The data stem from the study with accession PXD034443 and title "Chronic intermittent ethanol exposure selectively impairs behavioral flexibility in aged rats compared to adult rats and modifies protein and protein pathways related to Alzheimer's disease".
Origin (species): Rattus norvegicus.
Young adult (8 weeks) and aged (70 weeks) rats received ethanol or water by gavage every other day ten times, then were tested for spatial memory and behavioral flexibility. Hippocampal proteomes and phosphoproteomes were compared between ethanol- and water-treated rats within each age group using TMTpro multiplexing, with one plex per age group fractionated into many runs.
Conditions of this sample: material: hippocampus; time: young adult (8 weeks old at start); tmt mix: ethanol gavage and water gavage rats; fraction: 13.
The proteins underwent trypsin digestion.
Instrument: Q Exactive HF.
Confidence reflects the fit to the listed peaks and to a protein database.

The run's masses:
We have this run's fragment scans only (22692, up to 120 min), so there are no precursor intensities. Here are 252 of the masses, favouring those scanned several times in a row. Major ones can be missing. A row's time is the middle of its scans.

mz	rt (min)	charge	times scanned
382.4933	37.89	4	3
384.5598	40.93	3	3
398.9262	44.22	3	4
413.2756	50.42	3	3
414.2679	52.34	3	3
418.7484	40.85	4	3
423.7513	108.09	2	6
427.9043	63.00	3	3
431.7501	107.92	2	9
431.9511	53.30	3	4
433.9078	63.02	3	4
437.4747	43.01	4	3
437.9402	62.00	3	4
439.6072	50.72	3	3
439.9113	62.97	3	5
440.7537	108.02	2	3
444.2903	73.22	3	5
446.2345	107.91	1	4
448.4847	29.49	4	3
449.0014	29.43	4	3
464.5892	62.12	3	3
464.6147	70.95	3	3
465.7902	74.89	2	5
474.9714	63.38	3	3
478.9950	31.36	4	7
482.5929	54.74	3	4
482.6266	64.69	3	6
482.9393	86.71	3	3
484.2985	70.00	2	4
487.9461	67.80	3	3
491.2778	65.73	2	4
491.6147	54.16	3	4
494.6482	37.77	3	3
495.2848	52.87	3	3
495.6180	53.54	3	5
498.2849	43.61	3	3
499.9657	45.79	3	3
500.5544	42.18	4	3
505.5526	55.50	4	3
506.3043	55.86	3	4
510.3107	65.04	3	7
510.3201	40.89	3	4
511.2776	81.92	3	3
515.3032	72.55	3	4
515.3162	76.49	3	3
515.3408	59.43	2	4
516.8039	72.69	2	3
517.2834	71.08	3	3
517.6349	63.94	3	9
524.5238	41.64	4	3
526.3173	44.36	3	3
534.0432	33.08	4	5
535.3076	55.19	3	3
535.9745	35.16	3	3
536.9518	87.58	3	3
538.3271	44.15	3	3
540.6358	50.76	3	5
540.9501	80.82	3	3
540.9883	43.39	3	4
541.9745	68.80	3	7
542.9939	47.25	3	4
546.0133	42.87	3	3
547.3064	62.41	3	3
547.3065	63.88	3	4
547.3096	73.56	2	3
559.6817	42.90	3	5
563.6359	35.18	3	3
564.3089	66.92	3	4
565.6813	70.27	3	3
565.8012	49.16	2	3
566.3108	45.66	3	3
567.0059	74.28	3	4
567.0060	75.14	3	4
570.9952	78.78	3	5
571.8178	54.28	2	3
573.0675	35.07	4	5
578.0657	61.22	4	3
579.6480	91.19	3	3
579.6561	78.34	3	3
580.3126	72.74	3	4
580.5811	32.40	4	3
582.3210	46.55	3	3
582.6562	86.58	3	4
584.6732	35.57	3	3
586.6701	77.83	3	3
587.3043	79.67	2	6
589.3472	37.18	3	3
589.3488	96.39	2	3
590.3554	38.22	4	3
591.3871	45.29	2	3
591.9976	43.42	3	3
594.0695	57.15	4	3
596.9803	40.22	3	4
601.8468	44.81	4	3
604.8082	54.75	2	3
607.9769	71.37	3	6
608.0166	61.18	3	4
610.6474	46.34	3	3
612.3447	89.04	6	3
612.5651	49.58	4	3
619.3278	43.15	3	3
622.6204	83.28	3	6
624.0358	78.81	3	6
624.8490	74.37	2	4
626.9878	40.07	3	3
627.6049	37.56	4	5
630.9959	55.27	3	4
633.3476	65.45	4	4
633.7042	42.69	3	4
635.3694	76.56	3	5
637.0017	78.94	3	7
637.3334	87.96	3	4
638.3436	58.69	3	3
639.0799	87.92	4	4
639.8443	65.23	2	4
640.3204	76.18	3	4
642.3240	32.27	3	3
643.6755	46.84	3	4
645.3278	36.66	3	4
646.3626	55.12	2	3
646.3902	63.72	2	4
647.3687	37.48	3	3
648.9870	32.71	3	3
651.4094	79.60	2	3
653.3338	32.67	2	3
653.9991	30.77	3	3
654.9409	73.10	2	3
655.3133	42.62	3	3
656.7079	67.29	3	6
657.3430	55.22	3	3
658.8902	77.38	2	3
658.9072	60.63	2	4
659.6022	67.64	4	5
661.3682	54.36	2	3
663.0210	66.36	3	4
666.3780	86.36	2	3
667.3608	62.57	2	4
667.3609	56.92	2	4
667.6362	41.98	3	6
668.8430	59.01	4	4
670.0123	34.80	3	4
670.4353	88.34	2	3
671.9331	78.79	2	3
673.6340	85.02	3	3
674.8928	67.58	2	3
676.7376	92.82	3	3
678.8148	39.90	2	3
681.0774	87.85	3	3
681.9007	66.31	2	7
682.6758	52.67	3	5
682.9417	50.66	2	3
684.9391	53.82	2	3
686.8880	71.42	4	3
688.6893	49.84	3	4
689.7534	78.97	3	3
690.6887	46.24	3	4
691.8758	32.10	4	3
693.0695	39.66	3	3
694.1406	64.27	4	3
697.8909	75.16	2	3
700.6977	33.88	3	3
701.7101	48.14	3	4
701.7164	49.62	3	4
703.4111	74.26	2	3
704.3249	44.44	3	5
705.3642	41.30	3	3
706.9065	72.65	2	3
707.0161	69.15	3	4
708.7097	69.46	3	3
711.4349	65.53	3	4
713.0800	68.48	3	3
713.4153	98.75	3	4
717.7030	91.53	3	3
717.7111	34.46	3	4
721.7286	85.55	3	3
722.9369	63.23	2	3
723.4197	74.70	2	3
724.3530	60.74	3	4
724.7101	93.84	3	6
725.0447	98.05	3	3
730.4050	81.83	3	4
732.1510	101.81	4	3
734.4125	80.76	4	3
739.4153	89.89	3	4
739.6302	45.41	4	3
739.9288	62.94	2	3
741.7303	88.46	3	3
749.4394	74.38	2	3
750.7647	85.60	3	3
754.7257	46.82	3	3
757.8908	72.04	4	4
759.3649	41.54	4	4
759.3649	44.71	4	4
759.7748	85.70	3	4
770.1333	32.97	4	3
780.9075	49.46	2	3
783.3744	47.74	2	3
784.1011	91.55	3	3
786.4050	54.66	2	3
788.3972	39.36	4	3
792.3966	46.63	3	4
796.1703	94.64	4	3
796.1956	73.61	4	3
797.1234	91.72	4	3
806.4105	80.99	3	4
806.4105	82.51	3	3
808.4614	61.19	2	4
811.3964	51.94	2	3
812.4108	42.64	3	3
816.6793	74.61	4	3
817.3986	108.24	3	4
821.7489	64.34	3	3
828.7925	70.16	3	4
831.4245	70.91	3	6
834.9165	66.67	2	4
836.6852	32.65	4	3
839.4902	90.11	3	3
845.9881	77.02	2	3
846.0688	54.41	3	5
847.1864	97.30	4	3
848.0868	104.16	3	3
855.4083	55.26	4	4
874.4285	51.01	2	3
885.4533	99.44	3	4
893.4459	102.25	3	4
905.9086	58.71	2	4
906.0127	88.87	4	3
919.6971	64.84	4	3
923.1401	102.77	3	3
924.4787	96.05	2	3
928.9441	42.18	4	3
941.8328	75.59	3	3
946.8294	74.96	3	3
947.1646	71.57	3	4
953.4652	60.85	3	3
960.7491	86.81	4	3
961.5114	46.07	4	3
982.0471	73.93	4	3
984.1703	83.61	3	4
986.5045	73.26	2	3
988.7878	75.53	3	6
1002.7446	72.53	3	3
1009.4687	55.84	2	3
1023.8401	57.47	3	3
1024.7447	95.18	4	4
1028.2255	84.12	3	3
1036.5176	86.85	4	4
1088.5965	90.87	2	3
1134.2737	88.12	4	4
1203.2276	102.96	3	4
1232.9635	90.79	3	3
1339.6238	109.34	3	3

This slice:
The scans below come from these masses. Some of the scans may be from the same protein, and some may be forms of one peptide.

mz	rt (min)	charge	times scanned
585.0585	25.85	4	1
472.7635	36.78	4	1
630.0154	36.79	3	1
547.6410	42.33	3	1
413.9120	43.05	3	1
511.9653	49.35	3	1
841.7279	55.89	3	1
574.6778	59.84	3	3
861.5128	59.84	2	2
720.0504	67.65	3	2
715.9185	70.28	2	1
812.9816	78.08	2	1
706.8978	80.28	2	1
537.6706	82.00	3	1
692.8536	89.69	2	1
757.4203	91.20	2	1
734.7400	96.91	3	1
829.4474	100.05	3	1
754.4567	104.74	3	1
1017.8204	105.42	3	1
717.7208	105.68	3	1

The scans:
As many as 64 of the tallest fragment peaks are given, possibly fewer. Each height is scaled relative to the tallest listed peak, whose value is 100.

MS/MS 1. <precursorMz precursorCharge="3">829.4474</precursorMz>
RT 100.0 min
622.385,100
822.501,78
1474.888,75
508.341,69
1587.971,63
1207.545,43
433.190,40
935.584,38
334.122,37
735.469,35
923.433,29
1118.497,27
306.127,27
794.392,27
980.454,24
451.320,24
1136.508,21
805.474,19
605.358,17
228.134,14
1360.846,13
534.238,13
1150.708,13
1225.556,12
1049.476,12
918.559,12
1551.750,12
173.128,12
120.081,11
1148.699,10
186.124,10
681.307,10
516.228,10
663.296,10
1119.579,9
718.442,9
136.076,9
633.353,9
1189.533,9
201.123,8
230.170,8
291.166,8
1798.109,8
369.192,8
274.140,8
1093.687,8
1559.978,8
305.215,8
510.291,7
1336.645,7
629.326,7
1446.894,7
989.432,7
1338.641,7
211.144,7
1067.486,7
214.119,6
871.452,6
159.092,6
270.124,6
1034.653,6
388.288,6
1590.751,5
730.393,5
Peak identities:
451.320,y1+
508.341,y2+
622.385,y3+
735.469,y4+
822.501,y5+
935.584,y6+
1034.653,y7+
1148.699,y8+
334.122,b2+
433.190,b3+
534.238,b4+
681.307,b5+
794.392,b6+
923.433,b7+
980.454,b8+
1067.486,b9+
1225.556,b11+
1338.641,b12+
1551.750,b14+
605.358,y3-NH3+
718.442,y4-NH3+
805.474,y5-NH3+
918.559,y6-NH3+
270.124,b2-CH4SO+
369.192,b3-CH4SO+
516.228,b4-H2O+
663.296,b5-H2O+
730.393,b6-CH4SO+
1049.476,b9-H2O+
1136.508,b10-H2O+
1207.545,b11-H2O+
306.127,a2+
173.128,int. VT-CO
186.124,int. NV-CO
201.123,int. VT
214.119,int. NV
228.134,int. LN
120.081,immonium F
159.092,immonium W
305.215,intact tag
Top candidate: M[Oxidation]WVTFLEGSSALNVLSLNGK[TMTpro]
Confidence: toss-up, 50%
Alternatives: MW[Oxidation]VTFLEGSSALNVLSLNGK[TMTpro] - toss-up, 45%
Localization is not certain.
Protein: Synaptojanin-1 (Synj1, Q62910)

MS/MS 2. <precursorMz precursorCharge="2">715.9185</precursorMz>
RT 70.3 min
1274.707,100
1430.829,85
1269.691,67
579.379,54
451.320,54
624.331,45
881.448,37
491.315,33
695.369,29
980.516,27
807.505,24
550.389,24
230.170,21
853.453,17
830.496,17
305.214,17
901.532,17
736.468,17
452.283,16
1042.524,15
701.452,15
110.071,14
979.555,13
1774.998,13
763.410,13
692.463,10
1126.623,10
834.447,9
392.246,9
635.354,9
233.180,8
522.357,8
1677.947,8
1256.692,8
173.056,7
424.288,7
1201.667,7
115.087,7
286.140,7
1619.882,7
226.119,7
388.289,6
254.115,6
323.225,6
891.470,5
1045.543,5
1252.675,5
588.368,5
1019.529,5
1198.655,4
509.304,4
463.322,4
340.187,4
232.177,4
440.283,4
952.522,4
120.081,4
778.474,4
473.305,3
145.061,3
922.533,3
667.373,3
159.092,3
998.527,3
Peak identities:
451.320,y1+
550.389,y2+
736.468,y3+
807.505,y4+
922.533,y5+
979.555,y6+
452.283,b1+
509.304,b2+
624.331,b3+
695.369,b4+
881.448,b5+
980.516,b6+
424.288,a1+
667.373,a4+
853.453,a5+
952.522,a6+
1430.829,precursor+
120.081,immonium F
159.092,immonium W
305.214,intact tag
Top candidate: [TMTpro]-FGDAWVK[TMTpro]
Confidence: near certain, 99%
Protein: Acetyl-coenzyme A synthetase (Acss1, D3ZZN3)

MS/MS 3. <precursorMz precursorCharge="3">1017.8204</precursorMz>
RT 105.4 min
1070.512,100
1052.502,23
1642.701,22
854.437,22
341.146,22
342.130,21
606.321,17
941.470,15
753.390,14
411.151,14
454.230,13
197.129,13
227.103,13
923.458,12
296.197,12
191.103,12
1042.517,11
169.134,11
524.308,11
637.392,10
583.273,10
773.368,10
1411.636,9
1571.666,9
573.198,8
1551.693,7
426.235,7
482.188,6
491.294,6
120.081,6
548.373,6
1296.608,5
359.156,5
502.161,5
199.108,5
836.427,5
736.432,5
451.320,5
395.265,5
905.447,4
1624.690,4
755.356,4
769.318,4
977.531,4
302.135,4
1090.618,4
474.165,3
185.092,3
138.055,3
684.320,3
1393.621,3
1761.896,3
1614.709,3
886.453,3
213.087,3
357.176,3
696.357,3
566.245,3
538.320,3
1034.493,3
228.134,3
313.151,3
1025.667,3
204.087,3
Peak identities:
191.103,y2+
773.368,y7+
886.453,y8+
491.294,b1+
606.321,b2+
753.390,b3+
854.437,b4+
941.470,b5+
1070.512,b6+
1296.608,b8+
1411.636,b9+
1571.666,b10+
1642.701,b11+
302.135,y3-H2O+
755.356,y7-H2O+
836.427,b4-H2O+
923.458,b5-H2O+
1052.502,b6-H2O+
1393.621,b9-H2O+
1624.690,b11-H2O+
1042.517,a6+
1614.709,a11+
169.134,int. PV-CO
197.129,int. PV
199.108,int. EP-CO
227.103,int. EP
228.134,int. NI
296.197,int. PVV
341.146,int. PEN
342.130,int. PED
357.176,int. ENI
395.265,int. PVVV
454.230,int. LPEN
502.161,int. PEDC[Carbamidomethyl]
524.308,int. PVVVE
573.198,int. PEDC[Carbamidomethyl]A
583.273,int. PENIE
637.392,int. PVVVEL
684.320,int. PENIET
120.081,immonium F
Top candidate: [TMTpro]-WDFTSEPEDC[Carbamidomethyl]APVVVELPENIETA
Confidence: near certain, 99%
Protein: Protein AAR2 homolog (Aar2, A0A0G2K0P7)

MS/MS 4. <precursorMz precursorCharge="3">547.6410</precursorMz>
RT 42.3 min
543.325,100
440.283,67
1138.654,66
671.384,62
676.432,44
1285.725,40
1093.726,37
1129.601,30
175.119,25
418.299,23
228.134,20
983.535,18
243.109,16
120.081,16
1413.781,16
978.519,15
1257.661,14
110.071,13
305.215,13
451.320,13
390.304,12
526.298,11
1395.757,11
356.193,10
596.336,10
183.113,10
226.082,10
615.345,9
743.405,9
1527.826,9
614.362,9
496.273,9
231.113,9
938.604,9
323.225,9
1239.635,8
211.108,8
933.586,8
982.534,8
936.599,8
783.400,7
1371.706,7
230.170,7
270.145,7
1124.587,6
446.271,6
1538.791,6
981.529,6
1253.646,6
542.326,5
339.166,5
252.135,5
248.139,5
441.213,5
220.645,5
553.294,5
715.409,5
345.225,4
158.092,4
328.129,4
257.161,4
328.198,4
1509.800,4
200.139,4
Peak identities:
175.119,y1+
345.225,y3+
446.271,y4+
543.325,y5+
614.362,y6+
671.384,y7+
418.299,b1+
158.092,y1-NH3+
257.161,y2-NH3+
328.198,y3-NH3+
526.298,y5-NH3+
390.304,a1+
252.135,int. APT-H2O
270.145,int. APT
120.081,immonium F
305.215,intact tag
Top candidate: [TMTpro]-INQFYGAPTAVR
Confidence: near certain, 99%
Protein: Acetyl-coenzyme A synthetase (Acss1, D3ZZN3)

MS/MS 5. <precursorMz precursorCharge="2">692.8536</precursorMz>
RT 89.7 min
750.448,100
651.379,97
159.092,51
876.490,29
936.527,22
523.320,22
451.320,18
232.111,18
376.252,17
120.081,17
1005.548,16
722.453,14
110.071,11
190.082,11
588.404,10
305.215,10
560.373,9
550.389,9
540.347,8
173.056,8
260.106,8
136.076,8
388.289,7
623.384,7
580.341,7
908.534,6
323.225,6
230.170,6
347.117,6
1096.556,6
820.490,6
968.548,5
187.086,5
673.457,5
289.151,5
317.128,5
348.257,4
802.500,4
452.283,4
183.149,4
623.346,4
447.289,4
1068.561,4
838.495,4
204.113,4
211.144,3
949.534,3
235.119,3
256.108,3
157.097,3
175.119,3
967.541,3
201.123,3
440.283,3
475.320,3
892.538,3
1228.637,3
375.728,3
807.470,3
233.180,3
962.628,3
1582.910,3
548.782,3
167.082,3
Peak identities:
190.082,y2+
289.151,y3+
376.252,b1+
523.320,b2+
651.379,b3+
750.448,b4+
936.527,b5+
1096.556,b6+
173.056,y2-NH3+
348.257,a1+
623.384,a3+
722.453,a4+
908.534,a5+
1068.561,a6+
157.097,int. VG
232.111,int. C[Carbamidomethyl]V-CO
260.106,int. C[Carbamidomethyl]V
317.128,int. C[Carbamidomethyl]VG
347.117,int. WC[Carbamidomethyl]
120.081,immonium F
159.092,immonium W
305.215,intact tag
Top candidate: [TMTpro]-AFQVWC[Carbamidomethyl]VGN
Confidence: near certain, 99%
Protein: Very-long-chain 3-oxoacyl-CoA reductase (Hsd17b12, Q6P7R8)

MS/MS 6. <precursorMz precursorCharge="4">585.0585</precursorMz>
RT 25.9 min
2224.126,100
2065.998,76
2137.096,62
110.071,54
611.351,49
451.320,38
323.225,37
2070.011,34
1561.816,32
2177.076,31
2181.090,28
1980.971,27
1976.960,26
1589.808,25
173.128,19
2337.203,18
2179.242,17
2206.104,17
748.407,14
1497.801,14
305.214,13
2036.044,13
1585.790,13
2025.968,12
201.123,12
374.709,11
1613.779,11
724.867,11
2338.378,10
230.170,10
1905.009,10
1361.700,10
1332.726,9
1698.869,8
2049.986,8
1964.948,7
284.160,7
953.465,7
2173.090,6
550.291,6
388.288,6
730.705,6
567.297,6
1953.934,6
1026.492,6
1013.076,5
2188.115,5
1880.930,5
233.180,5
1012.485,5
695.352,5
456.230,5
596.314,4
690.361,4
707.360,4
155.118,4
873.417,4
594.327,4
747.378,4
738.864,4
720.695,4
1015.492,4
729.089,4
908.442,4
Peak identities:
451.320,y1+
611.351,y2+
748.407,y3+
374.709,y3++
908.442,y4+
1332.726,b10+
1589.808,b12+
594.327,y2-NH3+
1561.816,a12+
2337.203,precursor+
110.071,immonium H
305.214,intact tag
Top candidate: [TMTpro]-LSTMTRPSPGPC[Carbamidomethyl]HC[Carbamidomethyl]K[TMTpro]
Confidence: very likely, 90%
Protein: Kinesin-like protein KIF1A (Kif1a, F1M4A4)

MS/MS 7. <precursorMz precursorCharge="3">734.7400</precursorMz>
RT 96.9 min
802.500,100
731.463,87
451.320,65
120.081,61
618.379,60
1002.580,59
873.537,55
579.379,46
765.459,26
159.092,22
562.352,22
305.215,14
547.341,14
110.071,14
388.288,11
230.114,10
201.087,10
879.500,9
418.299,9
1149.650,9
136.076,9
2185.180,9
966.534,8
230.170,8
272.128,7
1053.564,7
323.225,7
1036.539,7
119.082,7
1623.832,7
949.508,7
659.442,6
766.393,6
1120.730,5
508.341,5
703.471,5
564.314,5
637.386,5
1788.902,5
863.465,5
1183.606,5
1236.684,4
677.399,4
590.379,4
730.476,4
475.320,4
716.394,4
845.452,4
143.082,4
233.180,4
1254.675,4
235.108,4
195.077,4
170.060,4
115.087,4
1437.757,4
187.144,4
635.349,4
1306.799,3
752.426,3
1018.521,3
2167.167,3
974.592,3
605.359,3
Peak identities:
451.320,y1+
579.379,y2+
765.459,y3+
879.500,y4+
966.534,y5+
1053.564,y6+
418.299,b1+
547.341,b2+
618.379,b3+
731.463,b4+
802.500,b5+
873.537,b6+
1002.580,b7+
1149.650,b8+
1236.684,b9+
1437.757,b11+
1623.832,b12+
562.352,y2-NH3+
949.508,y5-NH3+
1036.539,y6-NH3+
1183.606,y7-NH3+
590.379,a3+
703.471,a4+
974.592,a7+
115.087,int. AA-CO
143.082,int. AA
201.087,int. EA
235.108,int. FS
120.081,immonium F
159.092,immonium W
305.215,intact tag
Top candidate: [TMTpro]-LEALAAEFSSNWQK[TMTpro]
Confidence: near certain, 99%
Protein: Similar to SUN2 (Predicted), isoform CRA_a (Sun2, A6HST7)

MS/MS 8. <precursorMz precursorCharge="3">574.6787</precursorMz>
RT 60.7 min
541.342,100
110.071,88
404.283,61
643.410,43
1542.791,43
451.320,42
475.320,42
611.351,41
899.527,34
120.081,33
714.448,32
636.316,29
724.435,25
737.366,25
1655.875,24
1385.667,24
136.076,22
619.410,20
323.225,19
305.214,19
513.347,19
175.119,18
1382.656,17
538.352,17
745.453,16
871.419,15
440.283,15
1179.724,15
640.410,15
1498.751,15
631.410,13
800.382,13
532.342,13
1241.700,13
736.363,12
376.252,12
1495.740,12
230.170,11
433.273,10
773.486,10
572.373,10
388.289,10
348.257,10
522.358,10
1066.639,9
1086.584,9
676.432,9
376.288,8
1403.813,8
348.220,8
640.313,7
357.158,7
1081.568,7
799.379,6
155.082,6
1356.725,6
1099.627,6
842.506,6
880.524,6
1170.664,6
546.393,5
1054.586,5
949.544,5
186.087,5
Peak identities:
451.320,y1+
522.358,y2+
619.410,y3+
676.432,y4+
773.486,y5+
433.273,b1+
532.342,b2+
631.410,b3+
745.453,b4+
949.544,b6+
1086.584,b8-NH3+
120.081,immonium F
305.214,intact tag
Top candidate: [TMTpro]-QVVNFGPGPAK[TMTpro]
Confidence: near certain, 99%
Protein: Phosphoserine aminotransferase (Psat1, A0A0G2KAC0)

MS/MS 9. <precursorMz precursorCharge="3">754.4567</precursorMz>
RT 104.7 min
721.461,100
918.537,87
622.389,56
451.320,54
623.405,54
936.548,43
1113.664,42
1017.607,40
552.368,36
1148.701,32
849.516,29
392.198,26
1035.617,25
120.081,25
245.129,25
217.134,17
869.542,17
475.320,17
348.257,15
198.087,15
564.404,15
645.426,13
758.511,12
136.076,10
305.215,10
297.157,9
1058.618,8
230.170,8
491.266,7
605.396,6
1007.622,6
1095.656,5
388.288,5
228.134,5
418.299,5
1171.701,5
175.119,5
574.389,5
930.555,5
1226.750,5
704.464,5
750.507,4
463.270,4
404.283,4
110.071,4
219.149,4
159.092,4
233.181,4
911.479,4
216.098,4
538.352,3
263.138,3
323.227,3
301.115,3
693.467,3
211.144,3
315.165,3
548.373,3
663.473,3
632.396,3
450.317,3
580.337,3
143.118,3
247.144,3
Peak identities:
451.320,y1+
552.368,y2+
623.405,y3+
869.542,y5+
1113.664,y7+
1226.750,y8+
475.320,b2+
622.389,b3+
721.461,b4+
849.516,b5+
936.548,b6+
1035.617,b7+
1148.701,b8+
605.396,y3-H2O+
704.464,y4-H2O+
1095.656,y7-H2O+
918.537,b6-H2O+
1017.607,b7-H2O+
693.467,a4+
1007.622,a7+
198.087,int. QS-H2O
211.144,int. LP
216.098,int. QS
217.134,int. PF-CO
219.149,int. FV-CO
228.134,int. VQ
245.129,int. PF
247.144,int. FV
297.157,int. VQS-H2O
315.165,int. VQS
392.198,int. PFF
491.266,int. PFFV
120.081,immonium F
305.215,intact tag
Top candidate: [TMTpro]-GIFVQSVLPFFVATK[TMTpro]
Confidence: near certain, 98%
Protein: Very-long-chain 3-oxoacyl-CoA reductase (Hsd17b12, Q6P7R8)

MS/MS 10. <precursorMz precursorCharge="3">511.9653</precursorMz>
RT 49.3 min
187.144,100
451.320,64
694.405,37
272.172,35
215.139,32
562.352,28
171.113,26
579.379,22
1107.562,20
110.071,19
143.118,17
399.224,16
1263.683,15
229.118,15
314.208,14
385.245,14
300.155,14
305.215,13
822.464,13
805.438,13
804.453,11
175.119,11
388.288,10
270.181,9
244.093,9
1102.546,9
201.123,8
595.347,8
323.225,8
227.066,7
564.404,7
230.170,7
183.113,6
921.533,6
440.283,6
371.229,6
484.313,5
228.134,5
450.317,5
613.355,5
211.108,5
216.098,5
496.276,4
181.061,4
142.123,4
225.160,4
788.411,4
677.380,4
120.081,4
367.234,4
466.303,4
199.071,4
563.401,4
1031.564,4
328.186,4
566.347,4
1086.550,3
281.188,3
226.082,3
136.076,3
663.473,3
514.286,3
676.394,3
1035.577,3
Peak identities:
451.320,y1+
579.379,y2+
694.405,y3+
822.464,y4+
921.533,y5+
215.139,b2+
314.208,b3+
385.245,b4+
484.313,b5+
613.355,b6+
562.352,y2-NH3+
676.394,y3-H2O+
677.380,y3-NH3+
804.453,y4-H2O+
805.438,y4-NH3+
367.234,b4-H2O+
466.303,b5-H2O+
595.347,b6-H2O+
187.144,a2+
143.118,int. VA-CO
171.113,int. VA
201.123,int. VE-CO
211.108,int. VE-H2O
216.098,int. QD-CO
228.134,int. VQ
229.118,int. VE
244.093,int. QD
270.181,int. VAV
300.155,int. AVE
328.186,int. VEV
399.224,int. VAVE
305.215,intact tag
Top candidate: TIVAVEVQDQK[TMTpro]
Confidence: near certain, 99%
Protein: Kinesin-like protein KIF1A (Kif1a, F1M4A4)

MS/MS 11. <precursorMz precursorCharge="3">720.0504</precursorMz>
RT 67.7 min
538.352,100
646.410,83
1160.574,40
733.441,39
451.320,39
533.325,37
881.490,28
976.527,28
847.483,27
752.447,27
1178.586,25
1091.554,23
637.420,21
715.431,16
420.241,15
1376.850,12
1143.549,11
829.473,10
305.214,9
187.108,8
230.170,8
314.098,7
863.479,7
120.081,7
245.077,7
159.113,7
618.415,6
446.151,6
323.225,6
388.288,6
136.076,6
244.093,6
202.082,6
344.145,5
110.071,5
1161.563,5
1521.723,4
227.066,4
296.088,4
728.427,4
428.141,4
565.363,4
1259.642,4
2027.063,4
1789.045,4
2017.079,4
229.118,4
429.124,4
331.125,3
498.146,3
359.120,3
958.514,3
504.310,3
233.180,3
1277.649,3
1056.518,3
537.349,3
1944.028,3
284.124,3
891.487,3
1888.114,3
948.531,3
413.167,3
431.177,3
Peak identities:
451.320,y1+
538.352,y2+
637.420,y3+
752.447,y4+
881.490,y5+
420.241,b1+
533.325,b2+
646.410,b3+
733.441,b4+
847.483,b5+
976.527,b6+
1091.554,b7+
1178.586,b8+
1277.649,b9+
1521.723,b11+
863.479,y5-H2O+
715.431,b4-H2O+
829.473,b5-H2O+
958.514,b6-H2O+
1160.574,b8-H2O+
1161.563,b8-NH3+
1259.642,b9-H2O+
618.415,a3+
948.531,a6+
159.113,int. SV-CO
187.108,int. SV
202.082,int. SN
227.066,int. ED-H2O
229.118,int. VE
244.093,int. NE
245.077,int. ED
331.125,int. SNE
344.145,int. VED
359.120,int. NED
431.177,int. EDSV
446.151,int. SNED
305.214,intact tag
Top candidate: [TMTpro]-DLLSNEDSVEDVSK[TMTpro]
Confidence: near certain, 99%
Protein: Sodium-dependent neutral amino acid transporter B(0)AT2 (Slc6a15, Q08469)

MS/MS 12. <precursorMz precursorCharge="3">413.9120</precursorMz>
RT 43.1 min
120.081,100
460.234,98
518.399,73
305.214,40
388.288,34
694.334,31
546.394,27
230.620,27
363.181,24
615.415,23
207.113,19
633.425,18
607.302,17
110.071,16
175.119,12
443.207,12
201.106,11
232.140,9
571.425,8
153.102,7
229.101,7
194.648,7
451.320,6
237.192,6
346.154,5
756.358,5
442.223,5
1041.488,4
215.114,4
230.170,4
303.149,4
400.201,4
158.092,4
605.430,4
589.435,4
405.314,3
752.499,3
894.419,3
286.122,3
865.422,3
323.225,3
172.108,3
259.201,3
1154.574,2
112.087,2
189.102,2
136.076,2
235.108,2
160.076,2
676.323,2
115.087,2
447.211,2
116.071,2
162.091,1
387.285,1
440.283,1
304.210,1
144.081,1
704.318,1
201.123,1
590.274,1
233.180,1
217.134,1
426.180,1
Peak identities:
175.119,y1+
232.140,y2+
363.181,y3+
460.234,y4+
230.620,y4++
607.302,y5+
694.334,y6+
546.394,b2+
633.425,b3+
158.092,y1-NH3+
215.114,y2-NH3+
346.154,y3-NH3+
442.223,y4-H2O+
443.207,y4-NH3+
590.274,y5-NH3+
676.323,y6-H2O+
615.415,b3-H2O+
405.314,a1+
518.399,a2+
605.430,a3+
201.106,int. PM-CO
201.123,int. LS
207.113,int. SF-CO
229.101,int. PM
235.108,int. SF
286.122,int. PMG
112.087,immonium R-NH3
120.081,immonium F
305.214,intact tag
Top candidate: K[TMTpro]LSFPMGR
Confidence: very likely, 85%
Alternatives: [TMTpro]-KLSFPMGR - long shot, 10%
Localization is not certain.
Protein: Synaptojanin-1 (Synj1, Q62910)

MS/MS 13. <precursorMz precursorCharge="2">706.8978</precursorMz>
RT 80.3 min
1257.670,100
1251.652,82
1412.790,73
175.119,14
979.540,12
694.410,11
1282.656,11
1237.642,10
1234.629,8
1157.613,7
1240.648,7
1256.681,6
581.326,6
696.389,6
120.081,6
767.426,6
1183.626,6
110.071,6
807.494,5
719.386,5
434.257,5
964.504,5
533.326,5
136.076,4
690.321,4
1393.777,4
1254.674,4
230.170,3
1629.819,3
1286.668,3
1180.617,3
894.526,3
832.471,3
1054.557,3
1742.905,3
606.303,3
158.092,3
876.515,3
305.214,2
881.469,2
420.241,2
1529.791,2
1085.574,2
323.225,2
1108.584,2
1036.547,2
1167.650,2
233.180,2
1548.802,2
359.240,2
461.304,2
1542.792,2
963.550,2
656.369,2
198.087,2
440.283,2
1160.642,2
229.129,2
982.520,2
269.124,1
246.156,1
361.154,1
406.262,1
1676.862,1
Peak identities:
175.119,y1+
246.156,y2+
359.240,y3+
606.303,y5+
719.386,y6+
832.471,y7+
979.540,y8+
434.257,b1+
581.326,b2+
694.410,b3+
807.494,b4+
894.526,b5+
1054.557,b6+
1167.650,b7+
158.092,y1-NH3+
229.129,y2-NH3+
876.515,b5-H2O+
1036.547,b6-H2O+
406.262,a1+
1412.790,precursor+
120.081,immonium F
305.214,intact tag
Top candidate: [TMTpro]-EFILSC[Carbamidomethyl]LAR
Confidence: near certain, 99%
Protein: Nuclear receptor binding protein 2 (Nrbp2, D3ZA69)

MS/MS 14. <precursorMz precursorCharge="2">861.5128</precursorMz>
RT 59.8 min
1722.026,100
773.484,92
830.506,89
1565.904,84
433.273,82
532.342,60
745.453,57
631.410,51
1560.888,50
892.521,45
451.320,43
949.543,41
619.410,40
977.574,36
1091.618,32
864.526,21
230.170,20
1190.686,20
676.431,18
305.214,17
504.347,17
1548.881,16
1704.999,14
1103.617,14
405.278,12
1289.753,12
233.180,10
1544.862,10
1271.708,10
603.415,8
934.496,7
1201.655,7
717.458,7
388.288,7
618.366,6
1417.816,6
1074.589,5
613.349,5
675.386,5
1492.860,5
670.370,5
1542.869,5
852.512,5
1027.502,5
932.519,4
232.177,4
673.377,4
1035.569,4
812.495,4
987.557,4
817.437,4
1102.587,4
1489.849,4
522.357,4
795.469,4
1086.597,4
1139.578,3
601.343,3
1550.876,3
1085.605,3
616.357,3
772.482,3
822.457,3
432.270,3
The same neutral mass as scan 8, in a different charge state. The peaks in common include that scan's b3+, b4+, b6+, y1+, y2+, y3+, y4+ and y5+.
Peak identities:
451.320,y1+
522.357,y2+
619.410,y3+
676.431,y4+
773.484,y5+
830.506,y6+
977.574,y7+
1091.618,y8+
1190.686,y9+
1289.753,y10+
433.273,b1+
532.342,b2+
631.410,b3+
745.453,b4+
892.521,b5+
949.543,b6+
1103.617,b8+
1271.708,b10+
1074.589,y8-NH3+
932.519,b6-NH3+
1085.605,b8-H2O+
1086.597,b8-NH3+
405.278,a1+
504.347,a2+
603.415,a3+
717.458,a4+
864.526,a5+
852.512,precursor-H2O++
1722.026,precursor+
305.214,intact tag
Top candidate: [TMTpro]-QVVNFGPGPAK[TMTpro]
Confidence: near certain, 99%
Protein: Phosphoserine aminotransferase (Psat1, A0A0G2KAC0)

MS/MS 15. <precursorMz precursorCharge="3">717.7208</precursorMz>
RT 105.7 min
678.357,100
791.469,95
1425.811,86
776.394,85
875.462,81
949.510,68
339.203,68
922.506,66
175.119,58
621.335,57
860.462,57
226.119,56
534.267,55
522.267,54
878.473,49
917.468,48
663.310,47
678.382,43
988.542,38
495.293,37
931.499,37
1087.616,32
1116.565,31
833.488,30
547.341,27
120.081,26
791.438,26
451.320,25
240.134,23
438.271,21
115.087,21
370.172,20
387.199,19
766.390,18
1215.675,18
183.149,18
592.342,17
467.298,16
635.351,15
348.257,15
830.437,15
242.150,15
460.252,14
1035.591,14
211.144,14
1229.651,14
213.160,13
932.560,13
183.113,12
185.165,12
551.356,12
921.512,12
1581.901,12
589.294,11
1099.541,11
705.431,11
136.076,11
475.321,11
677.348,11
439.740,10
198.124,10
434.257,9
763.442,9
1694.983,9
Peak identities:
175.119,y1+
460.252,y4+
589.294,y5+
830.437,y7+
917.468,y8+
1116.565,y10+
1229.651,y11+
434.257,b1+
547.341,b2+
678.382,b3+
791.469,b4+
922.506,b5+
1035.591,b6+
1099.541,y10-NH3+
Top candidate: [TMTpro]-ELMIMLQASLQEIGDR
Confidence: near certain, 99%
Protein: Centromere/kinetochore protein zw10 homolog (Zw10, Q4V8C2)

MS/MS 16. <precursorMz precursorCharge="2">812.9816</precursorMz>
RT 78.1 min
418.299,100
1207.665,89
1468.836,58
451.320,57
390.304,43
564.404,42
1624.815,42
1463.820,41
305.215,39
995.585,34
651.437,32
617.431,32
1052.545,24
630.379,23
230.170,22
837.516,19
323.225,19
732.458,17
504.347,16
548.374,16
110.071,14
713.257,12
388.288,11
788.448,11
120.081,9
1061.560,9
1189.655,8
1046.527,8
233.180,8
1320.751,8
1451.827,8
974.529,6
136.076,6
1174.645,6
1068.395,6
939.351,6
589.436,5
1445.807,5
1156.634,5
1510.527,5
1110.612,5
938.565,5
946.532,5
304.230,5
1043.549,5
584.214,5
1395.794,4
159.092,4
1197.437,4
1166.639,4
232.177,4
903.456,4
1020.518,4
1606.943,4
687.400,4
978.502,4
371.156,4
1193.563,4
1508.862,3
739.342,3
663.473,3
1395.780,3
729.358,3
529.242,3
Peak identities:
451.320,y1+
564.404,y2+
651.437,y3+
837.516,y4+
938.565,y5+
995.585,y6+
1110.612,y7+
1207.665,y8+
418.299,b1+
630.379,b3+
687.400,b4+
788.448,b5+
974.529,b6+
1061.560,b7+
1174.645,b8+
1189.655,y8-H2O+
1043.549,b7-H2O+
1156.634,b8-H2O+
390.304,a1+
946.532,a6+
371.156,int. PDGT
159.092,immonium W
305.215,intact tag
Top candidate: [TMTpro]-LPDGTWSLK[TMTpro]
Confidence: near certain, 99%
Protein: Dual specificity tyrosine-phosphorylation-regulated kinase 1A (Dyrk1a, Q63470)

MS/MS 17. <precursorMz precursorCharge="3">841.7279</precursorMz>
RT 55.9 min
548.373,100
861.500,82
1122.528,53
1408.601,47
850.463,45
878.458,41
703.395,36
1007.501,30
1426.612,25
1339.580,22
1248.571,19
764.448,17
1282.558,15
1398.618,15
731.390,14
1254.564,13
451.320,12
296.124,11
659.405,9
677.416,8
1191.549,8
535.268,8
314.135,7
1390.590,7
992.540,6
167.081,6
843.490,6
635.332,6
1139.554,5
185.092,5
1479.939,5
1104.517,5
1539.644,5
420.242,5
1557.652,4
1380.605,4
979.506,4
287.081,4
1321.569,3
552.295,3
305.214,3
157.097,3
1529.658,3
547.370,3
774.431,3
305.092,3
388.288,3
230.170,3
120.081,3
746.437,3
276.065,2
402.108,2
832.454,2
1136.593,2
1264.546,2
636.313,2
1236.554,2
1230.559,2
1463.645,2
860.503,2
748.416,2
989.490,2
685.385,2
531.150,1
Peak identities: none made
Top candidate: unassigned

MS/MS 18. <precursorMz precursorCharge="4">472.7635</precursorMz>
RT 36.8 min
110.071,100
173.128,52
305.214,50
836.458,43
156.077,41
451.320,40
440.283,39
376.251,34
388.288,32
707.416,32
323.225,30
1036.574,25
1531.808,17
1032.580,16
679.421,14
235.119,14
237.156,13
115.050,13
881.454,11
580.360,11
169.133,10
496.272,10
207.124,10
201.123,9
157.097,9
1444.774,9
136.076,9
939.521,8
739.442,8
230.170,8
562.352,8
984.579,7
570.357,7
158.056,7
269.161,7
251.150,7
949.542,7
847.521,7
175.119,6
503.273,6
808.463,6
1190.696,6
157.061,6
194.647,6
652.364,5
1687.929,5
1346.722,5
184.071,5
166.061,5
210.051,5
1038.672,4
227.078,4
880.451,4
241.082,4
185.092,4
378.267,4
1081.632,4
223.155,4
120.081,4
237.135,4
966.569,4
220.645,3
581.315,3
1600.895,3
Peak identities:
451.320,y1+
580.360,y2+
376.251,b1+
570.357,b3+
707.416,b4+
836.458,b5+
949.542,b6+
562.352,y2-H2O+
1032.580,b7-H2O+
581.315,b8-H2O++
679.421,a4+
808.463,a5+
110.071,immonium H
305.214,intact tag
Top candidate: [TMTpro]-APPHELTEEEK[TMTpro]
Confidence: near certain, 99%
Protein: Cytoplasmic dynein 1 intermediate chain 2 (Dync1i2, Q62871)

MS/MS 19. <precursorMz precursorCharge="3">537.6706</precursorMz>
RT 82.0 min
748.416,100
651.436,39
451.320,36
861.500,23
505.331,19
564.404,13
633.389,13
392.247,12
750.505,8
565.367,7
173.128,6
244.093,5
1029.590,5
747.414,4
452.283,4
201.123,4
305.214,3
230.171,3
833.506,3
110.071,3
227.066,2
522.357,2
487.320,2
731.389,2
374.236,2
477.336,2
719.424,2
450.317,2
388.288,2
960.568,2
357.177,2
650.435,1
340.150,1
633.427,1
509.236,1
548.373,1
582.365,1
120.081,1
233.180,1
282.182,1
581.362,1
Peak identities:
451.320,y1+
564.404,y2+
651.436,y3+
750.505,y4+
392.247,b1+
505.331,b2+
633.389,b3+
748.416,b4+
861.500,b5+
960.568,b6+
633.427,y3-H2O+
487.320,b2-H2O+
731.389,b4-NH3+
1029.590,b7-H2O+
477.336,a2+
833.506,a5+
173.128,int. SL-CO
201.123,int. SL
244.093,int. QD
357.177,int. IQD
305.214,intact tag
Top candidate: [TMTpro]-SIQDLVSLK[TMTpro]
Confidence: near certain, 99%
Protein: SEC63 homolog, protein translocation regulator (Sec63, A0A8I5ZYJ9)

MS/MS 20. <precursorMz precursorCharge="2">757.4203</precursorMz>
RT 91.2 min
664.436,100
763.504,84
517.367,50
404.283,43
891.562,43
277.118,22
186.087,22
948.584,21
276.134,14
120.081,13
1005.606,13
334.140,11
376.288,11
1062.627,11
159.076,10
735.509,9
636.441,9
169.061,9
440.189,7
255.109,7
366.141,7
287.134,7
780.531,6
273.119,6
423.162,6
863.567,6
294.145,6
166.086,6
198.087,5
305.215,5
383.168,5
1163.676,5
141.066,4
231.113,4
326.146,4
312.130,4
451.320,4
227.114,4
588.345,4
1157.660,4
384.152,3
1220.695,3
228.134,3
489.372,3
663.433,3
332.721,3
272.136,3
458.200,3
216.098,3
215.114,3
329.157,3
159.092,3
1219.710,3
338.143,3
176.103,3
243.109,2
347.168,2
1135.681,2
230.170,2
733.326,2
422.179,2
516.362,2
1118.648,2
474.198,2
Peak identities:
166.086,y1+
294.145,y2+
404.283,b1+
517.367,b2+
664.436,b3+
763.504,b4+
891.562,b5+
948.584,b6+
1005.606,b7+
1062.627,b8+
1163.676,b9+
1220.695,b10+
276.134,y2-H2O+
277.118,y2-NH3+
334.140,y3-NH3+
733.326,y8-H2O+
376.288,a1+
489.372,a2+
636.441,a3+
735.509,a4+
863.567,a5+
1135.681,a9+
141.066,int. GT-H2O
159.076,int. GT
186.087,int. QG
198.087,int. GGT-H2O
216.098,int. GGT
228.134,int. VQ
243.109,int. QGG
273.119,int. GGGT
287.134,int. TGQ
120.081,immonium F
305.215,intact tag
Top candidate: [TMTpro]-VIFVQGGGTGQF
Confidence: near certain, 99%
Protein: Phosphoserine aminotransferase (Psat1, A0A0G2KAC0)

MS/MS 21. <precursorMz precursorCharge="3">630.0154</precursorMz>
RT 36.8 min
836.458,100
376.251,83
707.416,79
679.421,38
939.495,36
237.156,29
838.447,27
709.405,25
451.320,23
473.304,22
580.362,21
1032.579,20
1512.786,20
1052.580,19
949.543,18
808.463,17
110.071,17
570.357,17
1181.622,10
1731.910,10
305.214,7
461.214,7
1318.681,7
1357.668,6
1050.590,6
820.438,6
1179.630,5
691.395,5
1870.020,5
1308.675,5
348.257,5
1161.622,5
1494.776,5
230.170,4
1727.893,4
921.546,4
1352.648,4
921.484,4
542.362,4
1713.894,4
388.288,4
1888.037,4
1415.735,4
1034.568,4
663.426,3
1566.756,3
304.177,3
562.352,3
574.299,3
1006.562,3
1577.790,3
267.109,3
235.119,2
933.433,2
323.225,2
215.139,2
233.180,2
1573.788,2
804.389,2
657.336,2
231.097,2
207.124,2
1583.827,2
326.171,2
The same neutral mass as scan 18, at another charge and at about the same time. Shared peaks include scan 18's b1+, b3+, b4+, b5+, b6+, y1+ and y2+.
Peak identities:
451.320,y1+
580.362,y2+
709.405,y3+
838.447,y4+
939.495,y5+
1052.580,y6+
1181.622,y7+
1318.681,y8+
1415.735,y9+
1512.786,y10+
376.251,b1+
473.304,b2+
570.357,b3+
707.416,b4+
836.458,b5+
949.543,b6+
1050.590,b7+
1179.630,b8+
1308.675,b9+
562.352,y2-H2O+
691.395,y3-H2O+
820.438,y4-H2O+
921.484,y5-H2O+
1034.568,y6-H2O+
1494.776,y10-H2O+
1032.579,b7-H2O+
1161.622,b8-H2O+
348.257,a1+
542.362,a3+
679.421,a4+
808.463,a5+
921.546,a6+
1888.037,precursor+
207.124,int. PH-CO
215.139,int. LT
231.097,int. TE
235.119,int. PH
267.109,int. HE
461.214,int. PPHE
574.299,int. PPHEL
110.071,immonium H
305.214,intact tag
Top candidate: [TMTpro]-APPHELTEEEK[TMTpro]
Confidence: near certain, 99%
Protein: Cytoplasmic dynein 1 intermediate chain 2 (Dync1i2, Q62871)

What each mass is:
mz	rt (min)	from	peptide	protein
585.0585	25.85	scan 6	[TMTpro]-LSTMTRPSPGPC[Carbamidomethyl]HC[Carbamidomethyl]K[TMTpro]	Kif1a
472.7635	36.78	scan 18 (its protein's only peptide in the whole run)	[TMTpro]-APPHELTEEEK[TMTpro]	Dync1i2 (rests on one peptide)
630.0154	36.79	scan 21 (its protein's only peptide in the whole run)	[TMTpro]-APPHELTEEEK[TMTpro]	Dync1i2 (rests on one peptide)
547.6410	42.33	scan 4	[TMTpro]-INQFYGAPTAVR	Acss1
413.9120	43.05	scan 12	K[TMTpro]LSFPMGR (site uncertain)	Synj1
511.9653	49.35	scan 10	TIVAVEVQDQK[TMTpro]	Kif1a
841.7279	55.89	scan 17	unlabelled	-
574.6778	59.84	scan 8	[TMTpro]-QVVNFGPGPAK[TMTpro]	Psat1
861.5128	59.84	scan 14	[TMTpro]-QVVNFGPGPAK[TMTpro]	Psat1
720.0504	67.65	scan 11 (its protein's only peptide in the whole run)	[TMTpro]-DLLSNEDSVEDVSK[TMTpro]	Slc6a15 (rests on one peptide)
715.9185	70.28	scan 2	[TMTpro]-FGDAWVK[TMTpro]	Acss1
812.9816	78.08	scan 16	[TMTpro]-LPDGTWSLK[TMTpro]	Dyrk1a
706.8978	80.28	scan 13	[TMTpro]-EFILSC[Carbamidomethyl]LAR	Nrbp2
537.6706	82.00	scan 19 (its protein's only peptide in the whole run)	[TMTpro]-SIQDLVSLK[TMTpro]	Sec63 (rests on one peptide)
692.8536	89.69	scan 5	[TMTpro]-AFQVWC[Carbamidomethyl]VGN	Hsd17b12
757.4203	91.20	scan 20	[TMTpro]-VIFVQGGGTGQF	Psat1
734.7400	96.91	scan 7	[TMTpro]-LEALAAEFSSNWQK[TMTpro]	Sun2
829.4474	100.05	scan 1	M[Oxidation]WVTFLEGSSALNVLSLNGK[TMTpro] (site uncertain)	Synj1
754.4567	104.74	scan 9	[TMTpro]-GIFVQSVLPFFVATK[TMTpro]	Hsd17b12
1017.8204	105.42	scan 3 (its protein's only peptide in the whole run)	[TMTpro]-WDFTSEPEDC[Carbamidomethyl]APVVVELPENIETA	Aar2 (rests on one peptide)
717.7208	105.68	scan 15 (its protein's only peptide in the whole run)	[TMTpro]-ELMIMLQASLQEIGDR	Zw10 (rests on one peptide)

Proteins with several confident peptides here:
- Scans 1 and 12: 2 peptides of Synaptojanin-1 (Synj1, Q62910). These scans cover residues 710-717 and 938-957 of its 1574 residues.
- Scans 2 and 4: 2 peptides of Acetyl-coenzyme A synthetase (Acss1, D3ZZN3). These scans cover residues 374-385 and 390-396 of its 682 residues.
- Scans 5 and 9: 2 peptides of Very-long-chain 3-oxoacyl-CoA reductase (Hsd17b12, Q6P7R8). These scans cover residues 33-41 and 224-238 of its 312 residues.
- Scans 6 and 10: 2 peptides of Kinesin-like protein KIF1A (Kif1a, F1M4A4). These scans cover residues 792-802 and 1126-1140 of its 1707 residues.
- Scans 8, 14 and 20: 2 peptides of Phosphoserine aminotransferase (Psat1, A0A0G2KAC0). These scans cover residues 6-16 and 72-83 of its 370 residues.